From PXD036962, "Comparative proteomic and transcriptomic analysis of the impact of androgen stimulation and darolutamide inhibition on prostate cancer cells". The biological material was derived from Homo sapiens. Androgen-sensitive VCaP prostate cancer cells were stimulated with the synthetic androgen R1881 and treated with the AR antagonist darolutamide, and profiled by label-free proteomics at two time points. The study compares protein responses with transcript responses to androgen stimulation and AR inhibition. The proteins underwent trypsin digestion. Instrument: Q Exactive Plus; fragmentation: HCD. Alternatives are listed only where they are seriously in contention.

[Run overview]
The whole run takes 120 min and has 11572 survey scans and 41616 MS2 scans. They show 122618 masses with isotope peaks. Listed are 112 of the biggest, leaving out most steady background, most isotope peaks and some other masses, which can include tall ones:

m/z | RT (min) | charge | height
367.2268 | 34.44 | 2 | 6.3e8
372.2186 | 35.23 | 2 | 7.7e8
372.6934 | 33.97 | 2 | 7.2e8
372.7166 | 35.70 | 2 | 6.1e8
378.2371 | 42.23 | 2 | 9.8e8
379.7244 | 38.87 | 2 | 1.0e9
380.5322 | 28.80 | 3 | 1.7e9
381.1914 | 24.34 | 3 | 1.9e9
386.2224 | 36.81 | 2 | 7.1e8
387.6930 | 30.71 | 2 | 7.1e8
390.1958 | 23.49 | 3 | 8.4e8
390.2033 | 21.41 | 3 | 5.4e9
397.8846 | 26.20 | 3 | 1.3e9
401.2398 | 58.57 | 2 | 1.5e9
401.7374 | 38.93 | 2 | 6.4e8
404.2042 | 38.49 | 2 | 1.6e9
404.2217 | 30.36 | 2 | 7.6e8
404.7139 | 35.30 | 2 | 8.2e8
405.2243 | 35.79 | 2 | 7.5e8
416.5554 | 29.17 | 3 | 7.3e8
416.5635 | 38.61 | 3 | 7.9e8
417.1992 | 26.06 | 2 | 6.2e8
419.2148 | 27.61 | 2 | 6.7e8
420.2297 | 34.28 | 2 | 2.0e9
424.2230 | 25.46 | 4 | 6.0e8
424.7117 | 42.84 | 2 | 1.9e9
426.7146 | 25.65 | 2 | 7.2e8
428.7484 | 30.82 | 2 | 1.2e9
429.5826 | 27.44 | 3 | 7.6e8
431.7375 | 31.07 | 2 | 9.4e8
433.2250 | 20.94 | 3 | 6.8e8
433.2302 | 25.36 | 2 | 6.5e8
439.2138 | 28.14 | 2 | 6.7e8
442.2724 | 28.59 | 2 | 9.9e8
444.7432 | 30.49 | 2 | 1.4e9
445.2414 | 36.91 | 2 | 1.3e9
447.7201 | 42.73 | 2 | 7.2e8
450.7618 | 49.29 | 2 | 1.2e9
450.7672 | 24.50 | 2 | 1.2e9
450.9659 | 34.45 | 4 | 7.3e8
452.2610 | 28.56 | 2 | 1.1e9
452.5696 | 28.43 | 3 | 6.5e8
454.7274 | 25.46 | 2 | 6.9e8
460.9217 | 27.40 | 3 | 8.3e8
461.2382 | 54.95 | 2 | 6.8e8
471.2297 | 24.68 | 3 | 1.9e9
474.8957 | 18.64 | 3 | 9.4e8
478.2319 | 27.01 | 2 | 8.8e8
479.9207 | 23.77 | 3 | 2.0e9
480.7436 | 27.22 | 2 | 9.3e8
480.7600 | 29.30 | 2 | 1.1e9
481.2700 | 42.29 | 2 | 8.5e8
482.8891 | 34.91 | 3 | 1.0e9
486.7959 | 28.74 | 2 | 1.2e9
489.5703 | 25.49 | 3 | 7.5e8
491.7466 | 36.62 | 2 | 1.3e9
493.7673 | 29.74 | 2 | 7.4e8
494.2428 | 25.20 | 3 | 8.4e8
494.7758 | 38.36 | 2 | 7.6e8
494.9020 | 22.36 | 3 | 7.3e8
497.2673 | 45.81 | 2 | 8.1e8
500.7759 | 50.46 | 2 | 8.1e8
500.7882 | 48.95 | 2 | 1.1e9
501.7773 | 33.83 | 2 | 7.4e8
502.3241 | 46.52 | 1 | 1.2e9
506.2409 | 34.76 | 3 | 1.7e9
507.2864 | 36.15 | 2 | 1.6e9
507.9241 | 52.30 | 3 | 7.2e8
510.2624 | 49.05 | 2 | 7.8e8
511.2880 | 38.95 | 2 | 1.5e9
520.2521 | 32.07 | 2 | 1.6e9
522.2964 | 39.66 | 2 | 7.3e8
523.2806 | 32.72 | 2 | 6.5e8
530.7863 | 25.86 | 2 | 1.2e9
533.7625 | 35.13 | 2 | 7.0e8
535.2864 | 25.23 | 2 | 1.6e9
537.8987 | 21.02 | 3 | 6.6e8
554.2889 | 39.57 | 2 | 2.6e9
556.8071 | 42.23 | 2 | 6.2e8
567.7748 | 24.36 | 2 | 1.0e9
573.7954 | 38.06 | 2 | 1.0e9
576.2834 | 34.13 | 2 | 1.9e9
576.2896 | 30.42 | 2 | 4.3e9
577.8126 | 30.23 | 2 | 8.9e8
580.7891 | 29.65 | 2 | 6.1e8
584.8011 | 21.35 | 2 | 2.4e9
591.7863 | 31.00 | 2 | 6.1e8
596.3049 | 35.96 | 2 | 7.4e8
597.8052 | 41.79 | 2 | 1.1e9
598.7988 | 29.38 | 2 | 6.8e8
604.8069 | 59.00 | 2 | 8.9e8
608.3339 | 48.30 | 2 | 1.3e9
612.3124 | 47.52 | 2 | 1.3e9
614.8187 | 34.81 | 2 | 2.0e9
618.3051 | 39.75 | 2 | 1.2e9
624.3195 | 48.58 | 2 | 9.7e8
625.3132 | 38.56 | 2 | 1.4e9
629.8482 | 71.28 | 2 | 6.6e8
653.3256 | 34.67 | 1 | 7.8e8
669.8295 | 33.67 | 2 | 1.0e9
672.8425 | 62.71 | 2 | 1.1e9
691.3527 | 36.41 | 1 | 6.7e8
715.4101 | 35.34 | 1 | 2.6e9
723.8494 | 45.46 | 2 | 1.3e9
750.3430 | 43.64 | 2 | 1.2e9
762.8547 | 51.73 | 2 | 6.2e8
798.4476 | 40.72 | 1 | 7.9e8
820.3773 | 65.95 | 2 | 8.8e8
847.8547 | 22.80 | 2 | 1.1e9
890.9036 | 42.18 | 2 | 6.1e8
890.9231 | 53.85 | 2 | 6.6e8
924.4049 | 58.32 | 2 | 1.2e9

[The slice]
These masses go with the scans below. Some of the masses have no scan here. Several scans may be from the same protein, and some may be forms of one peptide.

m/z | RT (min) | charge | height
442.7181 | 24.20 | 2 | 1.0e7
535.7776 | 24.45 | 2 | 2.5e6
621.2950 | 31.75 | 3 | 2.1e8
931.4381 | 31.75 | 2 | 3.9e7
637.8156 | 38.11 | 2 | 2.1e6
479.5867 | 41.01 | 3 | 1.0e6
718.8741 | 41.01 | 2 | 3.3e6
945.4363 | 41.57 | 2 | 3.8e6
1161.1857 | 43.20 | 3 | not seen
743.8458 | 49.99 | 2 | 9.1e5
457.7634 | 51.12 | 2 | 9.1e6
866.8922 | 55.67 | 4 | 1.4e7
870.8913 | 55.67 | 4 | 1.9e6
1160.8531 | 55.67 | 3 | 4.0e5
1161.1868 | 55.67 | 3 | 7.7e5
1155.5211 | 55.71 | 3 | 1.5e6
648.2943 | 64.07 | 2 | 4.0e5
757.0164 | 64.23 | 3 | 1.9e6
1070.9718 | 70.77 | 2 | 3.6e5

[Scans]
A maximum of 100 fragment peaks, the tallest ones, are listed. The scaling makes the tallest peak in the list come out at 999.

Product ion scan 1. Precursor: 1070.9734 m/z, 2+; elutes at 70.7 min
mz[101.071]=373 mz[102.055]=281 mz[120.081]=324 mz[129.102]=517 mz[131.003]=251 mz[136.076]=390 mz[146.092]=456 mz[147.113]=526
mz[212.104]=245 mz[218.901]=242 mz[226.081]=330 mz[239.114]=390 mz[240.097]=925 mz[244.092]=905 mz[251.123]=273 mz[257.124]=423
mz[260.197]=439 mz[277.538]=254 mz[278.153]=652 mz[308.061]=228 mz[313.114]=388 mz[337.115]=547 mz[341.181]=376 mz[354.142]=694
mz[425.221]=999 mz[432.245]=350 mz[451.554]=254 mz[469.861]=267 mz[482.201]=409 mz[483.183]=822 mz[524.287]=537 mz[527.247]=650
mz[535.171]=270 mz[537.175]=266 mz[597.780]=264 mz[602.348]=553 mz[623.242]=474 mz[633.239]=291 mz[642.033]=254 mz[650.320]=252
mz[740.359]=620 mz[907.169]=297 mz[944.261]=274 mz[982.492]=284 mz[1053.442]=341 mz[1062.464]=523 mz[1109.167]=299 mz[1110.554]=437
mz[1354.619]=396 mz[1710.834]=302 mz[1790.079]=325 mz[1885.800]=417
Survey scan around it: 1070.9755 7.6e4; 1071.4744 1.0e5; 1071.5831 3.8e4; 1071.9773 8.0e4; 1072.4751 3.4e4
Marked peaks: 147.11 (y1), 278.15 (y2), 425.22 (y3), 524.29 (y4), 740.36 (y6), 982.49 (y8), 1110.55 (y9), 1354.62 (y11), 257.12 (b2), 129.10 (y1-18), 239.11 (b2-18), 240.10 (b2-17), 354.14 (b3-17), 482.20 (b4-18), 483.18 (b4-17), 101.07 (a1), 1062.46 (precursor-17^2), 226.08 (NE-18 internal), 244.09 (NE internal), 102.06 (imm(E)), 120.08 (imm(F))
Candidate: QQNESAEDEQELSEVFMK
Confidence: 99%
Alternatives: none found
Source protein: DNA-directed RNA polymerase II subunit RPB4 (POLR2D, O15514)

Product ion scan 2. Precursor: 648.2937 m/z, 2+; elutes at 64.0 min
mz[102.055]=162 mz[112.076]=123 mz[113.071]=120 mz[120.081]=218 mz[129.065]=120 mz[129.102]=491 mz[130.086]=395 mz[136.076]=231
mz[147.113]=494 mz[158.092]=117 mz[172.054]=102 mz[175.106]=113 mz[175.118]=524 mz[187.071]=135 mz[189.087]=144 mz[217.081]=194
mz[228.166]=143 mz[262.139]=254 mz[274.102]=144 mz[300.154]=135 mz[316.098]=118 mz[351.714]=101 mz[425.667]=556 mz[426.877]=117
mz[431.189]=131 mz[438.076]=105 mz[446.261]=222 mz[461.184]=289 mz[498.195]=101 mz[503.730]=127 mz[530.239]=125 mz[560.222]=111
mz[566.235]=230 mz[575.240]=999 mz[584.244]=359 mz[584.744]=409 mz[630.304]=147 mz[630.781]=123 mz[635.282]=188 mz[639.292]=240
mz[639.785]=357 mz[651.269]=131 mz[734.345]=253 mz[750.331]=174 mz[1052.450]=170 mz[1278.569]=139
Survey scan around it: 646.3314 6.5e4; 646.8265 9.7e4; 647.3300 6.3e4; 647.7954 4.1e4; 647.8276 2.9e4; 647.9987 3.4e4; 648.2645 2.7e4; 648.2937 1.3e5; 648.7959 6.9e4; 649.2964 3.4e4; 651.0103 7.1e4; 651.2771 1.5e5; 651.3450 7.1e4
Marked peaks: no ion series assigned
Candidate: unknown

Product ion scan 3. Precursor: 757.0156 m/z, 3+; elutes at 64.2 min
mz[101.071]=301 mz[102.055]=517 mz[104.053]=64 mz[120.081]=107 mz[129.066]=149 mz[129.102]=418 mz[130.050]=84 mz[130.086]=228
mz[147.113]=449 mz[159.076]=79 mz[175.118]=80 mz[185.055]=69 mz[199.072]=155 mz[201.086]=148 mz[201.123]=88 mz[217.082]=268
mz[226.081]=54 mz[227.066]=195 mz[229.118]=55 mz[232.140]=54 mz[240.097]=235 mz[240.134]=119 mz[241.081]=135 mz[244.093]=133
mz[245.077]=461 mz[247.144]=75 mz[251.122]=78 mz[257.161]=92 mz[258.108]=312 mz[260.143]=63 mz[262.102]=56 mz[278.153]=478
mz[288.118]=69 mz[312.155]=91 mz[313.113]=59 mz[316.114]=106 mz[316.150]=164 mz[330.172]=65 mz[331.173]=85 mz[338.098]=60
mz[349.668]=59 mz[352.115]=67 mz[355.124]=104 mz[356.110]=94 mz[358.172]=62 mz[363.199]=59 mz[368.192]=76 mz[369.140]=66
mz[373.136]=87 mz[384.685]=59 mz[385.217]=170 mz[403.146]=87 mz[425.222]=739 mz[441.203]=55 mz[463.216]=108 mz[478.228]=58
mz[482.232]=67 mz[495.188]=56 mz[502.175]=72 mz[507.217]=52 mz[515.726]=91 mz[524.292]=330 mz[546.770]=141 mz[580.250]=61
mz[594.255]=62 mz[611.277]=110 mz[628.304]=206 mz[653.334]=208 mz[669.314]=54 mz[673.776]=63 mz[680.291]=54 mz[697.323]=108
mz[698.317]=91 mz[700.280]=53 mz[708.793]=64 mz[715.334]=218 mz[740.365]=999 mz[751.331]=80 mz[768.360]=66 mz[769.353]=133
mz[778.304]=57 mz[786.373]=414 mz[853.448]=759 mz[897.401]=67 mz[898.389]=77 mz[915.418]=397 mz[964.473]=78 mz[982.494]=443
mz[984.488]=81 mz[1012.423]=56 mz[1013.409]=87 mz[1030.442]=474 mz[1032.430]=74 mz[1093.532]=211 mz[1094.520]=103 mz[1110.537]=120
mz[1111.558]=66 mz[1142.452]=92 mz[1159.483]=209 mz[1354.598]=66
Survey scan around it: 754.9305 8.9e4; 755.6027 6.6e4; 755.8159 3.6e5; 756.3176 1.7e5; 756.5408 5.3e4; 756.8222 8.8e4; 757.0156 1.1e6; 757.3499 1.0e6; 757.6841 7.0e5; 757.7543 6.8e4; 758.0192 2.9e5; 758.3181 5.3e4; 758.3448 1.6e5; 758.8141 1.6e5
Against scan 1, this peptide measures about 128.09 Da heavier. Shared peaks include scan 1's y1, y2, y3, y4, y6, y8 and y9. Moved by the same mass: scan 1's b2 to 385.22 (b3 here).
Marked peaks: 147.11 (y1), 278.15 (y2), 425.22 (y3), 524.29 (y4), 653.33 (y5), 740.37 (y6), 853.45 (y7), 982.49 (y8), 1110.54 (y9), 257.16 (b2), 385.22 (b3), 628.30 (b5), 715.33 (b6), 358.17 (b6^2), 786.37 (b7), 915.42 (b8), 1030.44 (b9), 515.73 (b9^2), 1159.48 (b10), 580.25 (b10^2), 708.79 (b12^2), 129.10 (y1-18), 130.09 (y1-17), 260.14 (y2-18), 964.47 (y8-18), 1093.53 (y9-17), 546.77 (y9-18^2), 240.13 (b2-17), 120.08 (b2-18^2), 368.19 (b3-17), 482.23 (b4-17), 611.28 (b5-17), 697.32 (b6-18), 698.32 (b6-17), 768.36 (b7-18), 769.35 (b7-17), 384.69 (b7-18^2), 897.40 (b8-18), 898.39 (b8-17), 1012.42 (b9-18), 1013.41 (b9-17), 507.22 (b9-17^2), 1142.45 (b10-17), 700.28 (b12-17^2), 751.33 (precursor-17^3), 159.08 (SA internal), 199.07 (ES-18 internal), 201.09 (AE internal), 201.12 (LS internal), 217.08 (ES internal), 226.08 (NE-18 internal), 227.07 (ED-18 internal), 229.12 (EV internal), 240.10 (EQ-18 internal), 244.09 (NE internal), 245.08 (ED internal), 247.14 (VF internal), 258.11 (EQ internal), 288.12 (ESA internal), 316.11 (AED internal), 316.15 (SEV internal), 355.12 (DEQ-18 internal), 373.14 (DEQ internal), 403.15 (SAED internal), 463.22 (SEVF internal), 502.18 (EDEQ internal), 101.07 (imm(Q)), 102.06 (imm(E)), 104.05 (imm(M))
Candidate: KQQNESAEDEQELSEVFMK
Confidence: 99%
Alternatives: none found
Source protein: DNA-directed RNA polymerase II subunit RPB4 (POLR2D, O15514)

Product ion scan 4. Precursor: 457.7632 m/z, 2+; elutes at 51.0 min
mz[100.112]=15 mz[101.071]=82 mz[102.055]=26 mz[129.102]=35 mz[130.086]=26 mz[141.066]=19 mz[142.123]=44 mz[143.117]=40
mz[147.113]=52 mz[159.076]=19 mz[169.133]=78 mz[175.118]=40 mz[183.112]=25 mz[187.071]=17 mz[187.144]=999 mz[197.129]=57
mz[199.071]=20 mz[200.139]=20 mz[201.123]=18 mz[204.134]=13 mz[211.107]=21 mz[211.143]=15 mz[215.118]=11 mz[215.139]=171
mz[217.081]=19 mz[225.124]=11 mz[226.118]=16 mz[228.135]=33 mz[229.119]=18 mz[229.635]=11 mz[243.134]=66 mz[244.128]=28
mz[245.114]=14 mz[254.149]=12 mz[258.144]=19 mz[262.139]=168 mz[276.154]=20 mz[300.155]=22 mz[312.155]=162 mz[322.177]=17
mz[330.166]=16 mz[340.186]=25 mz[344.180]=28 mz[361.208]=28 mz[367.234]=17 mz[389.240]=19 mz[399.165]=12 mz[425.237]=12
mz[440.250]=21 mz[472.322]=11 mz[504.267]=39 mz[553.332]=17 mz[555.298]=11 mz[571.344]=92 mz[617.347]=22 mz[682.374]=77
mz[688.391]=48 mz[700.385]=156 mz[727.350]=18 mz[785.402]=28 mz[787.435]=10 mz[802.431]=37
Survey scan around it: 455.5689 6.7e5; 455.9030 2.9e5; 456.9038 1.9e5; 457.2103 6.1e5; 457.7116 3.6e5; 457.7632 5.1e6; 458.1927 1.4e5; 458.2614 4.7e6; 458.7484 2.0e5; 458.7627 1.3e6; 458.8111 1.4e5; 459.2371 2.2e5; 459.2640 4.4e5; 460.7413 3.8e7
Marked peaks: 147.11 (y1), 262.14 (y2), 361.21 (y3), 229.64 (y4^2), 571.34 (y5), 700.39 (y6), 215.14 (b2), 344.18 (b3), 129.10 (y1-18), 130.09 (y1-17), 244.13 (y2-18), 245.11 (y2-17), 440.25 (y4-18), 553.33 (y5-18), 682.37 (y6-18), 197.13 (b2-18), 187.14 (a2), 211.14 (LP internal), 225.12 (IE-18 internal), 243.13 (IE internal), 312.16 (PVD internal), 322.18 (ELP-18 internal), 340.19 (ELP internal), 425.24 (LPVD internal), 102.06 (imm(E))
Candidate: TIELPVDK
Confidence: 99%
Alternatives: none found
Source protein: Tudor domain-containing protein 1 (TDRD1, Q9BXT4)
Probable second peptide in the scan: LNALDLEK/2 at m/z 458.26, with 228.14 (b2), 276.15 (y2), 389.24 (y3), 504.27 (y4), 617.35 (y5), 688.39 (y6), 802.43 (y7)

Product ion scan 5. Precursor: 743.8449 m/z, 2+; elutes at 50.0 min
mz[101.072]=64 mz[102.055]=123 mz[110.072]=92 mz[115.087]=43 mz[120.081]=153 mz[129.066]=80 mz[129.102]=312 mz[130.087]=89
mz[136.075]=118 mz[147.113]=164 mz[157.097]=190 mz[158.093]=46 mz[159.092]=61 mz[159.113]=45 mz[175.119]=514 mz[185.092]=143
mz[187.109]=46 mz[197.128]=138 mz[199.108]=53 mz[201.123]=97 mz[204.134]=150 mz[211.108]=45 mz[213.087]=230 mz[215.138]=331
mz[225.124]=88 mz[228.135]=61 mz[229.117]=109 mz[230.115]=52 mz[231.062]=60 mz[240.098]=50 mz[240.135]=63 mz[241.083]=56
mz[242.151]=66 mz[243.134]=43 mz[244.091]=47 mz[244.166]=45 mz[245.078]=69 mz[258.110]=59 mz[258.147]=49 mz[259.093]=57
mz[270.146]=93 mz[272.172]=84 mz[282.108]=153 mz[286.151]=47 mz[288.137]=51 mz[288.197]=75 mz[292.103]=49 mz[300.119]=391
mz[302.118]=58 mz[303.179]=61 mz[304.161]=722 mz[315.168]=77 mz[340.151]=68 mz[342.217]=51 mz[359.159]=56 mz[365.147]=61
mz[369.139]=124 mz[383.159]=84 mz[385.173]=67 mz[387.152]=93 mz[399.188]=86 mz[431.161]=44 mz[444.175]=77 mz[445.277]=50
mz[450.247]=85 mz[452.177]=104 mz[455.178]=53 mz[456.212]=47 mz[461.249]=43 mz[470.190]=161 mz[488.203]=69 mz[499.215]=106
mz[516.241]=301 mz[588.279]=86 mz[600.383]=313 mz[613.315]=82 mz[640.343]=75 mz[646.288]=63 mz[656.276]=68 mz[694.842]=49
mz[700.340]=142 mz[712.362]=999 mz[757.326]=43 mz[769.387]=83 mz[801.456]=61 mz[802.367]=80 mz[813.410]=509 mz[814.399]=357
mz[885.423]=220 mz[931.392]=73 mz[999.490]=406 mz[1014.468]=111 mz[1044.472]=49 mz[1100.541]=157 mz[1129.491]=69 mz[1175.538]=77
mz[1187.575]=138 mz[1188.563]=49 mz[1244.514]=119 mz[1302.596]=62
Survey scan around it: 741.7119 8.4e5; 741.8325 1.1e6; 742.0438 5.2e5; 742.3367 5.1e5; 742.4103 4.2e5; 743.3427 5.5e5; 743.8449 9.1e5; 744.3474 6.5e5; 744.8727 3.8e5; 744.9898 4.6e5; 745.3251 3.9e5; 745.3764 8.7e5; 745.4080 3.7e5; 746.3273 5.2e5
Marked peaks: 175.12 (y1), 304.16 (y2), 516.24 (y4), 712.36 (y6), 813.41 (y7), 999.49 (y8), 1100.54 (y9), 1187.58 (y10), 1302.60 (y11), 185.09 (b2), 300.12 (b3), 387.15 (b4), 488.20 (b5), 158.09 (y1-17), 286.15 (y2-18), 499.22 (y4-17), 282.11 (b3-18), 369.14 (b4-18), 470.19 (b5-18), 656.28 (b6-18), 757.33 (b7-18), 157.10 (a2), 359.16 (a4), 197.13 (PV internal), 199.11 (TP internal), 213.09 (PD internal), 245.08 (DE internal), 288.14 (TW internal), 102.06 (imm(E)), 159.09 (imm(W))
Candidate: SPDSTWTPVPDER
Confidence: 99%
Alternatives: none found
Source protein: Semaphorin-6A (SEMA6A, Q9H2E6)
Probable second peptide in the scan: EIDDEANSYFQR/2 at m/z 743.82, with 243.13 (b2), 303.18 (y2), 450.25 (y3), 700.34 (y5), 885.42 (y7), 1014.47 (y8), 1129.49 (y9), 1244.51 (y10)

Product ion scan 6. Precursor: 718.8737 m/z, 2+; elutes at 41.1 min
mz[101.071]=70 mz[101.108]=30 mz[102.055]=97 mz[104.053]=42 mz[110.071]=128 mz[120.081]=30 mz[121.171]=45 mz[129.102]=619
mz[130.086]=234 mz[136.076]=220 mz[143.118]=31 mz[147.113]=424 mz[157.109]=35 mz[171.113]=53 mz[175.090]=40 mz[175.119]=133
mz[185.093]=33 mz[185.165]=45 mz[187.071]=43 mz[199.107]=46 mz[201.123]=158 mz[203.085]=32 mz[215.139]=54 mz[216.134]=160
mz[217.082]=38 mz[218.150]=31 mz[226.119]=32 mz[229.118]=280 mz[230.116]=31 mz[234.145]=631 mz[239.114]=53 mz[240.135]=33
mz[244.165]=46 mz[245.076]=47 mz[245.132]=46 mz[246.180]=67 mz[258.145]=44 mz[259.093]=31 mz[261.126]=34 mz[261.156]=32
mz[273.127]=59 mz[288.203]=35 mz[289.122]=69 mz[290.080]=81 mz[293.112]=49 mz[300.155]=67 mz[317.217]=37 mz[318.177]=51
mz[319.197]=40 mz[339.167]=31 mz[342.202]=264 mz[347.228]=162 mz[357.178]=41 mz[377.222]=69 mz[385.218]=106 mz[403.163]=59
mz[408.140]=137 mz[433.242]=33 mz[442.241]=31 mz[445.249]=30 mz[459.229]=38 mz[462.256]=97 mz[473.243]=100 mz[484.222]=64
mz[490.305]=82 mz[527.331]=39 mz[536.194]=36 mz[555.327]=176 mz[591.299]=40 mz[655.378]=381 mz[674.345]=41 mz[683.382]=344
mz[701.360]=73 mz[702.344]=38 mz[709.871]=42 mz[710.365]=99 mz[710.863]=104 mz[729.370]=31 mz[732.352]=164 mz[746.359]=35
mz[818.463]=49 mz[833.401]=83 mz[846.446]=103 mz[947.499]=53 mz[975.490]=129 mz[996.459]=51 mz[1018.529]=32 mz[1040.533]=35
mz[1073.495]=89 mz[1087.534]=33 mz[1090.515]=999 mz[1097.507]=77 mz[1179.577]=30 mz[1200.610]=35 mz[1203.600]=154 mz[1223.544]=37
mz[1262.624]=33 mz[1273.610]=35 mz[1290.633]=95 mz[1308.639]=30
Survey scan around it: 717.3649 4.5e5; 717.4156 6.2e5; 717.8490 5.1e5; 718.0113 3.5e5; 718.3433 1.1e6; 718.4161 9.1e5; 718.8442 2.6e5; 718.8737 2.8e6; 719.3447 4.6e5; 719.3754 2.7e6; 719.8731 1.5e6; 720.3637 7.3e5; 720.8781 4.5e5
Marked peaks: 147.11 (y1), 234.15 (y2), 347.23 (y3), 462.26 (y4), 591.30 (y5), 385.22 (b3), 442.24 (b4), 555.33 (b5), 683.38 (b6), 846.45 (b7), 975.49 (b8), 1090.52 (b9), 1203.60 (b10), 1290.63 (b11), 129.10 (y1-18), 130.09 (y1-17), 216.13 (y2-18), 1262.62 (y11-18), 1073.50 (b9-17), 1273.61 (b11-17), 527.33 (a5), 947.50 (a8), 709.87 (precursor-18^2), 710.37 (precursor-17^2), 143.12 (GI-28 internal), 171.11 (GI internal), 187.07 (EG internal), 201.12 (IS internal), 217.08 (ED-28 internal), 245.08 (ED internal), 293.11 (YE internal), 300.16 (EGI internal), 408.14 (YED internal), 101.07 (imm(Q)), 101.11 (imm(K)), 102.06 (imm(E)), 136.08 (imm(Y)), 710.86 (precursor-17^2 M+1)
Candidate: RVEGIQYEDISK
Confidence: 99%
Alternatives: none found
Source protein: DNA/RNA-binding protein KIN17 (KIN, O60870)
Probable second peptide in the scan: VEITYTPSDGTQK/2 at m/z 719.86, with 229.12 (b2), 342.20 (b3), 433.24 (y4), 732.35 (y7), 833.40 (y8), 996.46 (y9), 1097.51 (y10)

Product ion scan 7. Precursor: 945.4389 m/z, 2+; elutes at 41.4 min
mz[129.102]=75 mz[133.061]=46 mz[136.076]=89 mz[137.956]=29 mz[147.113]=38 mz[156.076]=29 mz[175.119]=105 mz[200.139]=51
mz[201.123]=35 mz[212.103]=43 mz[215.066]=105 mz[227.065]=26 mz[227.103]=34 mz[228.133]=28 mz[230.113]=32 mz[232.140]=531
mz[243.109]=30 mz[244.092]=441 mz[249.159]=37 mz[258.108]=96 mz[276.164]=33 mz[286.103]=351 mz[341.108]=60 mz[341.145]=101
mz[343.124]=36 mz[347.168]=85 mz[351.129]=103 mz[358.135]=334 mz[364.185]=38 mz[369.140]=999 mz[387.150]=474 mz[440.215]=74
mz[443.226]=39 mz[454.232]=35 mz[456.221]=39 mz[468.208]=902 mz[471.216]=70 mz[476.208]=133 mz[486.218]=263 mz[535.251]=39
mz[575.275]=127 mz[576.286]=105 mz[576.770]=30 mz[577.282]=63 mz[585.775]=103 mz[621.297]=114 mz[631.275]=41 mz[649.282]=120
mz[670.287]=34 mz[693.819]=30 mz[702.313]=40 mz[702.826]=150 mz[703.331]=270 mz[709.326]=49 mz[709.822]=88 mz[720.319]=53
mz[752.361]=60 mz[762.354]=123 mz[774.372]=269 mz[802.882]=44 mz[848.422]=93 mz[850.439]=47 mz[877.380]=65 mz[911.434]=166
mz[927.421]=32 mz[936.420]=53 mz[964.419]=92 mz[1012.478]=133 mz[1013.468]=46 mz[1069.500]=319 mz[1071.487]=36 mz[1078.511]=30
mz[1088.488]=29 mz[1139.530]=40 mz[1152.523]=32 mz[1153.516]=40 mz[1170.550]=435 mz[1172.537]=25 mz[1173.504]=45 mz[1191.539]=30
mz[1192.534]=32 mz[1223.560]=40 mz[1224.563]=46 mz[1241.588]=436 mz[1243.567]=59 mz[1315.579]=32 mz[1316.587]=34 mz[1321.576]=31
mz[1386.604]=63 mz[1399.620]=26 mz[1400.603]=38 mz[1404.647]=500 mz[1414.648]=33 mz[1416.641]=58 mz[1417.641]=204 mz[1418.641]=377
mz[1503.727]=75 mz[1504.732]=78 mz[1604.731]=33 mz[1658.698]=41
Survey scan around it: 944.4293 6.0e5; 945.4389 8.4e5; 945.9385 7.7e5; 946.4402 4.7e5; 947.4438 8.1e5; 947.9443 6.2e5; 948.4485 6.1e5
Marked peaks: 175.12 (y1), 232.14 (y2), 347.17 (y3), 476.21 (y4), 575.28 (y5), 703.33 (y6), 774.37 (y7), 911.43 (y8), 1012.48 (y9), 1069.50 (y10), 535.25 (y10^2), 1170.55 (y11), 585.78 (y11^2), 1241.59 (y12), 621.30 (y12^2), 1404.65 (y13), 702.83 (y13^2), 1503.73 (y14), 752.36 (y14^2), 802.88 (y15^2), 215.07 (b2), 286.10 (b3), 387.15 (b4), 486.22 (b5), 649.28 (b6), 720.32 (b7), 1315.58 (b13), 1414.65 (b14), 1152.52 (y11-18), 1153.52 (y11-17), 576.77 (y11-18^2), 1223.56 (y12-18), 1224.56 (y12-17), 693.82 (y13-18^2), 369.14 (b4-18), 468.21 (b5-18), 631.28 (b6-18), 702.31 (b7-18), 258.11 (a3), 936.42 (precursor-18^2), 200.14 (QV-28 internal), 201.12 (TV internal), 212.10 (GAT-18 internal), 228.13 (QV internal), 230.11 (GAT internal), 364.19 (TVY internal), 136.08 (imm(Y)), 1316.59 (b13 M+1), 1504.73 (y14 M+1)
Candidate: [+27.9949]-EGATVYATGTHAQVEDGR
Confidence: 90%
Alternatives: none found
Source protein: Pyrroline-5-carboxylate reductase 1, mitochondrial (PYCR1, P32322)

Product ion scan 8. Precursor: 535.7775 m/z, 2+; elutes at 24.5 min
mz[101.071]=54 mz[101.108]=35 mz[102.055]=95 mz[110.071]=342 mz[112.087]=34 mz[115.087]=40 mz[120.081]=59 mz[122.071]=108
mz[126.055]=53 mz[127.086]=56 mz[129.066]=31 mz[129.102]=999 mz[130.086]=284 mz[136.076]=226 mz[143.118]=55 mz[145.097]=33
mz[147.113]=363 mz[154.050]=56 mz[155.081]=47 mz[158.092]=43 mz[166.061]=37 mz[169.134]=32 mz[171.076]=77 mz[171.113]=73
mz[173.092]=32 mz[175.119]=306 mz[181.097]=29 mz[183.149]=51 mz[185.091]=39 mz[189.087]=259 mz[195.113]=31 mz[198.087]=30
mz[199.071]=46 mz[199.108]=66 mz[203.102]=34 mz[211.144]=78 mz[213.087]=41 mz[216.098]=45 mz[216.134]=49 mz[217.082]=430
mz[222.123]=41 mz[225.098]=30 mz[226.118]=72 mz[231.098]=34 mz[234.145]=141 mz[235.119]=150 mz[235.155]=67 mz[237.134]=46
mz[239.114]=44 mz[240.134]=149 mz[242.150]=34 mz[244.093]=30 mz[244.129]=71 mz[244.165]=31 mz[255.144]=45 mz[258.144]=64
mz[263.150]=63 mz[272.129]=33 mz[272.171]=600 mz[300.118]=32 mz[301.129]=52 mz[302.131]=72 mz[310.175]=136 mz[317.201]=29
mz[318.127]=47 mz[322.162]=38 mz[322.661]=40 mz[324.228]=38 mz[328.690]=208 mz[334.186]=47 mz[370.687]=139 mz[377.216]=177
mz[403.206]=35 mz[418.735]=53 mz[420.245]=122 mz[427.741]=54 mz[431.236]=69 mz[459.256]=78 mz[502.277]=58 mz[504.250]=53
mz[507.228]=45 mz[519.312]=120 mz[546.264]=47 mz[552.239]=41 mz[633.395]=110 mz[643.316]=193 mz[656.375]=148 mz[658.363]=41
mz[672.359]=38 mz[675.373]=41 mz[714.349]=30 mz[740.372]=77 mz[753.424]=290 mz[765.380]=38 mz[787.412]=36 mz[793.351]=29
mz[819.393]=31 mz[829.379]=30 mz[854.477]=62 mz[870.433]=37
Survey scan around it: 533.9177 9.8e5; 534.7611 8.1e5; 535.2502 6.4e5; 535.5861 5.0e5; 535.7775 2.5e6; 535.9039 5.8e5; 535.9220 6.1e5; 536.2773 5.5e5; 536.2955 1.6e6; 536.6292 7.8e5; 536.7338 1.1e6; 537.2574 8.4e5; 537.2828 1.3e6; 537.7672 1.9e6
Marked peaks: 147.11 (y1), 234.15 (y2), 420.25 (y4), 519.31 (y5), 656.38 (y6), 328.69 (y6^2), 753.42 (y7), 377.22 (y7^2), 854.48 (y8), 427.74 (y8^2), 217.08 (b2), 318.13 (b3), 552.24 (b5), 129.10 (y1-18), 130.09 (y1-17), 216.13 (y2-18), 418.74 (y8-18^2), 199.07 (b2-18), 300.12 (b3-18), 819.39 (b8-18), 189.09 (a2), 334.19 (PHV internal), 101.11 (imm(K)), 102.06 (imm(E)), 110.07 (imm(H))
Candidate: SETPHVSVSK
Confidence: 99%
Alternatives: none found
Source protein: Tudor domain-containing protein 1 (TDRD1, Q9BXT4)

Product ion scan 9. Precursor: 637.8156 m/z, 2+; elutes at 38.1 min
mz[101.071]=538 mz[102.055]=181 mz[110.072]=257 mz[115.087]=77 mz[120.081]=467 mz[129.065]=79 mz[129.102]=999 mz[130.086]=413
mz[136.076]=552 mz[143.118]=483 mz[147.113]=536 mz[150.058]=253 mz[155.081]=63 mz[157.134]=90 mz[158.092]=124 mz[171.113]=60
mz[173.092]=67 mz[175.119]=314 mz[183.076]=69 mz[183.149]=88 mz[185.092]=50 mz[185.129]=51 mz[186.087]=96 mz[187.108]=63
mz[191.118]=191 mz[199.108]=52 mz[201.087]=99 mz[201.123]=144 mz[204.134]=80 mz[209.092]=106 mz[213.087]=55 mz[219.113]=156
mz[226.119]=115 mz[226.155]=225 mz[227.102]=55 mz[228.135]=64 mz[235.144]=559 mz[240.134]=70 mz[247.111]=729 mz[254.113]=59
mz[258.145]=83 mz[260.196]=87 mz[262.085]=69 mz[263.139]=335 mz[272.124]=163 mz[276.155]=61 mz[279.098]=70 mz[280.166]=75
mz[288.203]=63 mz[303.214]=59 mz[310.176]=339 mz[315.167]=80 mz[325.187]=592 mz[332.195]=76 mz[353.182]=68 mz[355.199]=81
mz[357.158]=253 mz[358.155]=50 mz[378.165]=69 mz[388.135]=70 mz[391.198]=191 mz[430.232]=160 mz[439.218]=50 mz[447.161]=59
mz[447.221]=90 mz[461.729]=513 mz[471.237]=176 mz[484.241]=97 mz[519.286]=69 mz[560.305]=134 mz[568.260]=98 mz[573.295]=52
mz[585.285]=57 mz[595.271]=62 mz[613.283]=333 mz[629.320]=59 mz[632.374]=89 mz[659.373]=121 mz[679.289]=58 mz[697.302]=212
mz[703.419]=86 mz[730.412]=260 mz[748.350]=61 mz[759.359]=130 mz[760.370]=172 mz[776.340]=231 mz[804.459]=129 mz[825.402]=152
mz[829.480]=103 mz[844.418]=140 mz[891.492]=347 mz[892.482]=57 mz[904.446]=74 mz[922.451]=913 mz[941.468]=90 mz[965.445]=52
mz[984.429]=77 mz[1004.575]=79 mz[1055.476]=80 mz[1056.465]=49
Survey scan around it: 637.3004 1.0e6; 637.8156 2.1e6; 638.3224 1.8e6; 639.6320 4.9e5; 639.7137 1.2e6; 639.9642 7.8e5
Marked peaks: 147.11 (y1), 310.18 (y2), 439.22 (y3), 568.26 (y4), 697.30 (y5), 825.40 (y6), 922.45 (y7), 461.73 (y7^2), 183.08 (b2), 353.18 (b4), 129.10 (y1-18), 130.09 (y1-17), 679.29 (y5-18), 904.45 (y7-18), 573.30 (y10-18^2), 155.08 (a2), 325.19 (a4), 355.20 (PKE internal), 388.14 (EEE internal), 484.24 (PKEE internal), 613.28 (PKEEE internal), 776.34 (PKEEEY internal), 101.07 (imm(Q)), 102.06 (imm(E)), 136.08 (imm(Y))
Candidate: [-17.0265]-QAGIPKEEEYK
Confidence: 99%
Alternatives: none found
Source protein: Trafficking protein particle complex subunit 1 (TRAPPC1, Q9Y5R8)

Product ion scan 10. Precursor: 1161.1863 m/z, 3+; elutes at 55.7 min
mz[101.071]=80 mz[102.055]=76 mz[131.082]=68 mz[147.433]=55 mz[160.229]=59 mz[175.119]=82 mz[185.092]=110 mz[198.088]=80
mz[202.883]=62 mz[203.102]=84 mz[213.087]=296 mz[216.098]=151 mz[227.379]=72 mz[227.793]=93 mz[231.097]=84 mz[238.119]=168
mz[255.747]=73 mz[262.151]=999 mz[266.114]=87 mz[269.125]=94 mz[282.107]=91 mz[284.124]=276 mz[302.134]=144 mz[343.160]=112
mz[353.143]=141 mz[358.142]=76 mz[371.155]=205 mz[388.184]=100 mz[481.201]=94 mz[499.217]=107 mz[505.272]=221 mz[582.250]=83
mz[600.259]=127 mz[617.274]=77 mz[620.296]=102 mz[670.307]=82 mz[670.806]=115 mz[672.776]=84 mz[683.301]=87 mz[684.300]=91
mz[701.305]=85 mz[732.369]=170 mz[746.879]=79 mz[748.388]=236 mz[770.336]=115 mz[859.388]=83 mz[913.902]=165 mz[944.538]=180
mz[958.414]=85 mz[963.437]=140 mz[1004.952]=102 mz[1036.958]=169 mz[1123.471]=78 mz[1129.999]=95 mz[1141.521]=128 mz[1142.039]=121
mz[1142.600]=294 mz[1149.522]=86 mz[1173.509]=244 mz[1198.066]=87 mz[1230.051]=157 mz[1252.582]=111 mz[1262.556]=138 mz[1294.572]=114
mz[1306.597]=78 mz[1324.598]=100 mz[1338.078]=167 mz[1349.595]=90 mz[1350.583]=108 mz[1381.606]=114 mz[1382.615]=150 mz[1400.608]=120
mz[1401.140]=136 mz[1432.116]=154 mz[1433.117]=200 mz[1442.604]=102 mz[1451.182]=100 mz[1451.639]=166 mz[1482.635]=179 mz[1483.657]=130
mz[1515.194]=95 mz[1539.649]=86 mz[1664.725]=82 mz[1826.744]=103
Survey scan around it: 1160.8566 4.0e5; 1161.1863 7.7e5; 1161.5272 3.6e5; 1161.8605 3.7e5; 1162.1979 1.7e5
Marked peaks: 175.12 (y1), 262.15 (y2), 505.27 (y4), 620.30 (y5), 748.39 (y6), 1252.58 (y11), 670.31 (y12^2), 770.34 (y14^2), 913.90 (y17^2), 963.44 (y18^2), 1036.96 (y19^2), 1130.00 (y21^2), 1173.51 (y22^2), 1230.05 (y23^2), 1294.57 (y24^2), 1338.08 (y25^2), 1381.61 (y26^2), 1432.12 (y27^2), 1482.64 (y28^2), 231.10 (b2), 302.13 (b3), 1004.95 (y19-64^2), 1141.52 (y22-64^2), 1198.07 (y23-64^2), 213.09 (b2-18), 284.12 (b3-18), 371.16 (b4-18), 499.22 (b5-18), 600.26 (b6-18), 701.31 (b7-18), 102.06 (a1), 203.10 (a2), 198.09 (SQ-18 internal), 216.10 (SQ internal), 388.18 (TASQ internal), 101.07 (imm(Q)), 670.81 (y12^2 M+1)
Candidate: ETASQTTSSEISSVM[+15.9949]VGETEASSSSQDKDKDSR with an M+1 precursor
Confidence: 99%
Alternatives: none found
Source protein: Serine/threonine-protein phosphatase 4 regulatory subunit 2 (PPP4R2, Q9NY27)

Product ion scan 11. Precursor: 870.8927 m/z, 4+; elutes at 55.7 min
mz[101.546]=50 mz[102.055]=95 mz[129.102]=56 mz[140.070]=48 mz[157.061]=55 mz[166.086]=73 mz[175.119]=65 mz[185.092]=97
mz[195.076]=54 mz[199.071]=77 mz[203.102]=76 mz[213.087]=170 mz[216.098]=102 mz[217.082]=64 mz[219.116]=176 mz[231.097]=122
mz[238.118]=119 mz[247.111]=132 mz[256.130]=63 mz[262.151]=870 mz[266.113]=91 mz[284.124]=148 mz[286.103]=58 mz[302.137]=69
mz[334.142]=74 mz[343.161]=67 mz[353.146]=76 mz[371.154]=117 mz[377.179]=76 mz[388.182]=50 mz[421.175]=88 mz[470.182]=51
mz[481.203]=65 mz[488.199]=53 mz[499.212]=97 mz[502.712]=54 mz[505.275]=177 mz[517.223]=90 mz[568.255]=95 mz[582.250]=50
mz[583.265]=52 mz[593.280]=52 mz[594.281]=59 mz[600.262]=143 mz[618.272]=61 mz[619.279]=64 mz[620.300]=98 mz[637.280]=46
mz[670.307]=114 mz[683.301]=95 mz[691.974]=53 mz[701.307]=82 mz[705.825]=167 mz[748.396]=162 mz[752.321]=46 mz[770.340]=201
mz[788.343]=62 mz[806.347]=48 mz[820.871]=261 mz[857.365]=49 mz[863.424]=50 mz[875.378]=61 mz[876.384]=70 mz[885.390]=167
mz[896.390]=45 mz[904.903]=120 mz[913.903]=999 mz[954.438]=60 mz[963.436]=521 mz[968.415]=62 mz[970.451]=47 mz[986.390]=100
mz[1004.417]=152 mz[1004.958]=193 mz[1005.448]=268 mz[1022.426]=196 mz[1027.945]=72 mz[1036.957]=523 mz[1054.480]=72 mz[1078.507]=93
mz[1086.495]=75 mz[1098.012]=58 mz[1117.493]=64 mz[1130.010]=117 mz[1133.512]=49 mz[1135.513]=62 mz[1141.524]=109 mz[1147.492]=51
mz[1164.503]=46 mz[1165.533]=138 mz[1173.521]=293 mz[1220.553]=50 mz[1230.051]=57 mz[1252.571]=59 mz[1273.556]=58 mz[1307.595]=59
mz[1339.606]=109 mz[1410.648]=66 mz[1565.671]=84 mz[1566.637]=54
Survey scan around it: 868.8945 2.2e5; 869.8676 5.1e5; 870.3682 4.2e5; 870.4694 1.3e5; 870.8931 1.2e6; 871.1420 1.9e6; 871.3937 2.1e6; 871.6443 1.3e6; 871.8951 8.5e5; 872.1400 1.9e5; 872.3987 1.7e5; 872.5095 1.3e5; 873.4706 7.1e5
Marked peaks: 175.12 (y1), 262.15 (y2), 377.18 (y3), 505.28 (y4), 620.30 (y5), 748.40 (y6), 863.42 (y7), 1078.51 (y9), 1165.53 (y10), 583.27 (y10^2), 1252.57 (y11), 1339.61 (y12), 670.31 (y12^2), 1410.65 (y13), 705.83 (y13^2), 770.34 (y14^2), 820.87 (y15^2), 885.39 (y16^2), 913.90 (y17^2), 963.44 (y18^2), 1036.96 (y19^2), 1086.50 (y20^2), 1130.01 (y21^2), 1173.52 (y22^2), 1230.05 (y23^2), 231.10 (b2), 302.14 (b3), 517.22 (b5), 618.27 (b6), 806.35 (b8), 1022.43 (b10), 1135.51 (b11), 876.38 (y16-18^2), 904.90 (y17-18^2), 954.44 (y18-18^2), 1004.96 (y19-64^2), 1027.95 (y19-18^2), 1098.01 (y21-64^2), 1141.52 (y22-64^2), 1164.50 (y22-18^2), 213.09 (b2-18), 284.12 (b3-18), 371.15 (b4-18), 499.21 (b5-18), 600.26 (b6-18), 701.31 (b7-18), 788.34 (b8-18), 875.38 (b9-18), 1004.42 (b10-18), 1117.49 (b11-18), 102.06 (a1), 203.10 (a2), 199.07 (SE-18 internal), 216.10 (SQ internal), 217.08 (SE internal), 219.12 (VM[+15.9949]-28 internal), 247.11 (VM[+15.9949] internal), 334.14 (SVM[+15.9949] internal), 388.18 (TASQ internal), 421.18 (SSVM[+15.9949] internal)
Candidate: ETASQTTSSEISSVM[+15.9949]VGETEASSSSQDKDKDSR
Confidence: 99%
Alternatives: none found
Source protein: Serine/threonine-protein phosphatase 4 regulatory subunit 2 (PPP4R2, Q9NY27)

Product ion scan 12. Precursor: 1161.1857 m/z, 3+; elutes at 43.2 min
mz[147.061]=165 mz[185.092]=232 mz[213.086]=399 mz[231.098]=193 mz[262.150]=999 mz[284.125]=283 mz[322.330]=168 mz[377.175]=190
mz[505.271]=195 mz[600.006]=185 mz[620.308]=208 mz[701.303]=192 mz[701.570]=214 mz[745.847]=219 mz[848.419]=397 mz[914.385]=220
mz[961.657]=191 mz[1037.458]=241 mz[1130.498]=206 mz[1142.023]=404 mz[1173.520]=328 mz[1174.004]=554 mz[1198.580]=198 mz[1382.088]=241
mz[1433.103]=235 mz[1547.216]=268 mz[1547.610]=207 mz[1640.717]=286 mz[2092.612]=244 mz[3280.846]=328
Compared with scan 11, this peptide measures about 0.99 Da heavier. The peaks in common include that scan's b2, y2, y3, y4 and y5. Shifted by that mass, divided by the ion's charge: scan 11's y17^2 to 914.39, y19^2 to 1037.46, y21^2 to 1130.50, y22^2 to 1174.00.
Marked peaks: 262.15 (y2), 377.18 (y3), 505.27 (y4), 620.31 (y5), 914.39 (y17^2), 1037.46 (y19^2), 1130.50 (y21^2), 1174.00 (y22^2), 1382.09 (y26^2), 1547.22 (y29^2), 231.10 (b2), 213.09 (b2-18), 284.13 (b3-18), 701.30 (b7-18)
Candidate: ETASQTTSSEISSVM[+15.9949]VGETEASSSSQ[+0.9840]DKDKDSR
Confidence: 50%
Alternatives: ETASQTTSSEISSVM[+15.9949]VGETEASSSSQDKDKDSR with an M+1 precursor (confidence 25%); another sequence or form (confidence 25%)
Deamidation and a 13C precursor both add about 1 Da.
Source protein: Serine/threonine-protein phosphatase 4 regulatory subunit 2 (PPP4R2, Q9NY27), if the peptide is right

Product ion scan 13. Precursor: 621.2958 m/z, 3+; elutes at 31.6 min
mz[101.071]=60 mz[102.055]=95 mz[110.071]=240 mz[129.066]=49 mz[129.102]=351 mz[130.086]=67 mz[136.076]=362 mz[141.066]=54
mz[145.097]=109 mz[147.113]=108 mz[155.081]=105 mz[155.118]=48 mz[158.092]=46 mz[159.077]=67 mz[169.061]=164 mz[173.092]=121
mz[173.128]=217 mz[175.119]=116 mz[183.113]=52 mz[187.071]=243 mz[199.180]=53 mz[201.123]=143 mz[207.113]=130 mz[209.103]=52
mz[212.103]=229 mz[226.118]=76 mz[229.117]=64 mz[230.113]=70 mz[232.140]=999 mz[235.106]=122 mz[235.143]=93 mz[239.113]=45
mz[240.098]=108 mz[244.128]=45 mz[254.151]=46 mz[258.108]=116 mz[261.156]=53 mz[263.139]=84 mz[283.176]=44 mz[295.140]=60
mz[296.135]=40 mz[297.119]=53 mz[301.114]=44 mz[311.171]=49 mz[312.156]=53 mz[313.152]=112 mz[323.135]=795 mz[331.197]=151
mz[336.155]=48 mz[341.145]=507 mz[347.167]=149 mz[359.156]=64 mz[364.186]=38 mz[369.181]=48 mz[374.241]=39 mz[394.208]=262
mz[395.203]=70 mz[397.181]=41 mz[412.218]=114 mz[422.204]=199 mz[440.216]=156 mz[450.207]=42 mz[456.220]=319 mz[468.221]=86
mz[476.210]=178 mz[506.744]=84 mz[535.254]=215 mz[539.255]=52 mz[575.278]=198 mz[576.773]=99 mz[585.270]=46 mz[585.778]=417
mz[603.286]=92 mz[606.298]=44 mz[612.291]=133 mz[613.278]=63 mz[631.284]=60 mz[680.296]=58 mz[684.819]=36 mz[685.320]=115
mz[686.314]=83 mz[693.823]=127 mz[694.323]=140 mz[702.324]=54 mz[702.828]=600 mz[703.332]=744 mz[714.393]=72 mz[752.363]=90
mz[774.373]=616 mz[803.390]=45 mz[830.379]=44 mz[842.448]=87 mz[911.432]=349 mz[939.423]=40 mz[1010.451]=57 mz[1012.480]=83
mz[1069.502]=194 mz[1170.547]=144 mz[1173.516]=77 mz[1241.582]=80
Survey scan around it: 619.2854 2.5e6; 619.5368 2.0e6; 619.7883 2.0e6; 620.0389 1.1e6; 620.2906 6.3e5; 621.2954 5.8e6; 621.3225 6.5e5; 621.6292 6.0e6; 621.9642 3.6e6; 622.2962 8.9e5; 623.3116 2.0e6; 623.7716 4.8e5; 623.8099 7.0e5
Compared with scan 7, this peptide measures about 28.00 Da lighter. The peaks in common include that scan's y9, y10, y10^2, y11, y11^2, y12, y13^2 and y14^2. Moved by the same mass: that scan's b2 to 187.07, b3 to 258.11, b4 to 359.16.
Marked peaks: 175.12 (y1), 232.14 (y2), 347.17 (y3), 476.21 (y4), 575.28 (y5), 703.33 (y6), 774.37 (y7), 911.43 (y8), 456.22 (y8^2), 1012.48 (y9), 506.74 (y9^2), 1069.50 (y10), 535.25 (y10^2), 1170.55 (y11), 585.78 (y11^2), 1241.58 (y12), 702.83 (y13^2), 752.36 (y14^2), 187.07 (b2), 258.11 (b3), 359.16 (b4), 158.09 (y1-17), 685.32 (y6-18), 686.31 (y6-17), 576.77 (y11-18^2), 612.29 (y12-18^2), 169.06 (b2-18), 240.10 (b3-18), 341.15 (b4-18), 440.22 (b5-18), 102.06 (a1), 159.08 (a2), 230.11 (a3), 129.07 (GA internal), 145.10 (AT-28 internal), 155.08 (AT-18 internal), 173.09 (AT internal), 173.13 (TV-28 internal), 183.11 (TV-18 internal), 201.12 (TV internal), 207.11 (YA-28 internal), 209.10 (HA internal), 229.12 (VE internal), 235.11 (YA internal), 235.14 (VY-28 internal), 239.11 (TH internal), 263.14 (VY internal), 296.14 (GTH internal), 336.16 (YAT internal), 364.19 (TVY internal), 397.18 (TGTH internal), 101.07 (imm(Q)), 110.07 (imm(H)), 136.08 (imm(Y))
Candidate: EGATVYATGTHAQVEDGR
Confidence: 99%
Alternatives: none found
Source protein: Pyrroline-5-carboxylate reductase 1, mitochondrial (PYCR1, P32322)

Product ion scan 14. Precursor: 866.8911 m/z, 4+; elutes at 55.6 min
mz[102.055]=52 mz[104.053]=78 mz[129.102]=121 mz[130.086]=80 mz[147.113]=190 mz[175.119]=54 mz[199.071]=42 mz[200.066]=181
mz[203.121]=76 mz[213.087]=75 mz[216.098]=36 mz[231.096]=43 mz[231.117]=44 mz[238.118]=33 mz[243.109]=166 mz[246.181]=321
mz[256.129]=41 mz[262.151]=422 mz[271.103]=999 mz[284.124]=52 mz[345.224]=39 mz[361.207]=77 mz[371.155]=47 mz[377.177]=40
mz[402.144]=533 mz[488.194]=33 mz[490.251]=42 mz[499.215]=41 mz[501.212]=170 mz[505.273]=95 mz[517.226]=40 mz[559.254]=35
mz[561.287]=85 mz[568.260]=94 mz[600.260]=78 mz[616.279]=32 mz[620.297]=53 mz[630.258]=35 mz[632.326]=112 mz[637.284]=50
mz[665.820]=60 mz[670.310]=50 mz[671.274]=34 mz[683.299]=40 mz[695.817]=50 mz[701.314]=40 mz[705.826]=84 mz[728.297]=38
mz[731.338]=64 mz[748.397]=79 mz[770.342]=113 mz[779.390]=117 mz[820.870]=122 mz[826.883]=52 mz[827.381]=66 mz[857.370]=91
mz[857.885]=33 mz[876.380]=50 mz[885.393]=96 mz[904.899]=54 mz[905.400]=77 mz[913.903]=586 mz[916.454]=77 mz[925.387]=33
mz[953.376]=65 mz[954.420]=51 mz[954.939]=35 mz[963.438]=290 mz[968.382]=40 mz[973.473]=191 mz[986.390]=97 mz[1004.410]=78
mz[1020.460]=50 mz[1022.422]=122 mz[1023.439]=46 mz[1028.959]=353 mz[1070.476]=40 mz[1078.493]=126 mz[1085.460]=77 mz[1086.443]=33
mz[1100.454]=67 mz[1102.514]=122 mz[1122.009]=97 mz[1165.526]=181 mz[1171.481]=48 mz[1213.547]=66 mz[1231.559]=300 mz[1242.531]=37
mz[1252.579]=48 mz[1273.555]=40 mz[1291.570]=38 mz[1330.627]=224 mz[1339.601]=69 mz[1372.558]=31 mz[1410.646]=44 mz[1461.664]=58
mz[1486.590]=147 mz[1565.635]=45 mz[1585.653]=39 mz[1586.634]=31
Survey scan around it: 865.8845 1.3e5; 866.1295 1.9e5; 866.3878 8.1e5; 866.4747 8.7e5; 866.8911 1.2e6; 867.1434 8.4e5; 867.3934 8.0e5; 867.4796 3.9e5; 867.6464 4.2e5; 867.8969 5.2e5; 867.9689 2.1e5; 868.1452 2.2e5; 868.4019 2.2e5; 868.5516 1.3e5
Compared with scan 11, the neutral mass is about 16.01 Da lighter. Recurring here: scan 11's y12^2, y13, y13^2, y14^2, y15^2, y16^2, y17^2 and y18^2. Moved by the same mass, divided by the ion's charge: scan 11's y19^2 to 1028.96, y21^2 to 1122.01.
Marked peaks: 175.12 (y1), 262.15 (y2), 377.18 (y3), 505.27 (y4), 620.30 (y5), 748.40 (y6), 1252.58 (y11), 1339.60 (y12), 670.31 (y12^2), 1410.65 (y13), 705.83 (y13^2), 770.34 (y14^2), 820.87 (y15^2), 885.39 (y16^2), 913.90 (y17^2), 963.44 (y18^2), 1028.96 (y19^2), 1122.01 (y21^2), 231.10 (b2), 517.23 (b5), 1022.42 (b10), 973.47 (y8-18), 876.38 (y16-18^2), 904.90 (y17-18^2), 905.40 (y17-17^2), 954.42 (y18-18^2), 954.94 (y18-17^2), 1020.46 (y19-17^2), 1213.55 (y23-17^2), 213.09 (b2-18), 284.12 (b3-18), 371.16 (b4-18), 499.22 (b5-18), 600.26 (b6-18), 701.31 (b7-18), 1004.41 (b10-18), 1291.57 (b13-18), 102.06 (a1), 203.12 (VM-28 internal), 216.10 (SQ internal), 231.12 (VM internal), 104.05 (imm(M))
Candidate: ETASQTTSSEISSVMVGETEASSSSQDKDKDSR
Confidence: 99%
Alternatives: none found
Source protein: Serine/threonine-protein phosphatase 4 regulatory subunit 2 (PPP4R2, Q9NY27)

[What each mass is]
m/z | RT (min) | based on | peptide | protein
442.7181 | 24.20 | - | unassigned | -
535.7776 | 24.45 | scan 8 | SETPHVSVSK | TDRD1
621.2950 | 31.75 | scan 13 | EGATVYATGTHAQVEDGR | PYCR1
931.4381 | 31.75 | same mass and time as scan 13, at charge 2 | EGATVYATGTHAQVEDGR | PYCR1
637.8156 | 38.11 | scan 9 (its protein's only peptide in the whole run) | [-17.0265]-QAGIPKEEEYK | TRAPPC1 (rests on one peptide)
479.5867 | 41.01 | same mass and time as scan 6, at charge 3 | RVEGIQYEDISK | KIN
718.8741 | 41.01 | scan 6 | RVEGIQYEDISK | KIN
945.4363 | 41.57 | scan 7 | [+27.9949]-EGATVYATGTHAQVEDGR | PYCR1
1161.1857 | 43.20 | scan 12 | ETASQTTSSEISSVM[+15.9949]VGETEASSSSQ[+0.9840]DKDKDSR (uncertain) | PPP4R2, if the peptide is right
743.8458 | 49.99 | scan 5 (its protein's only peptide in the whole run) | SPDSTWTPVPDER | SEMA6A (rests on one peptide)
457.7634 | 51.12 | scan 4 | TIELPVDK | TDRD1
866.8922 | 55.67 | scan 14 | ETASQTTSSEISSVMVGETEASSSSQDKDKDSR | PPP4R2
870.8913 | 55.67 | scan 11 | ETASQTTSSEISSVM[+15.9949]VGETEASSSSQDKDKDSR | PPP4R2
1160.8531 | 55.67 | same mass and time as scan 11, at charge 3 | ETASQTTSSEISSVM[+15.9949]VGETEASSSSQDKDKDSR | PPP4R2
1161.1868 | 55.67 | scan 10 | ETASQTTSSEISSVM[+15.9949]VGETEASSSSQDKDKDSR with an M+1 precursor | PPP4R2
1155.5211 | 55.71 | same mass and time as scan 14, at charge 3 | ETASQTTSSEISSVMVGETEASSSSQDKDKDSR | PPP4R2
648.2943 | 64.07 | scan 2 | unassigned | -
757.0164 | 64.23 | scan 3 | KQQNESAEDEQELSEVFMK | POLR2D
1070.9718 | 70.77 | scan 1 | QQNESAEDEQELSEVFMK | POLR2D

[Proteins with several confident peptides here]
- Scans 1 and 3: 2 peptides of DNA-directed RNA polymerase II subunit RPB4 (POLR2D, O15514). These scans cover residues 45-63 of its 142 residues.
- Scans 4 and 8: 2 peptides of Tudor domain-containing protein 1 (TDRD1, Q9BXT4). These scans cover residues 656-665 and 933-940 of its 1180 residues.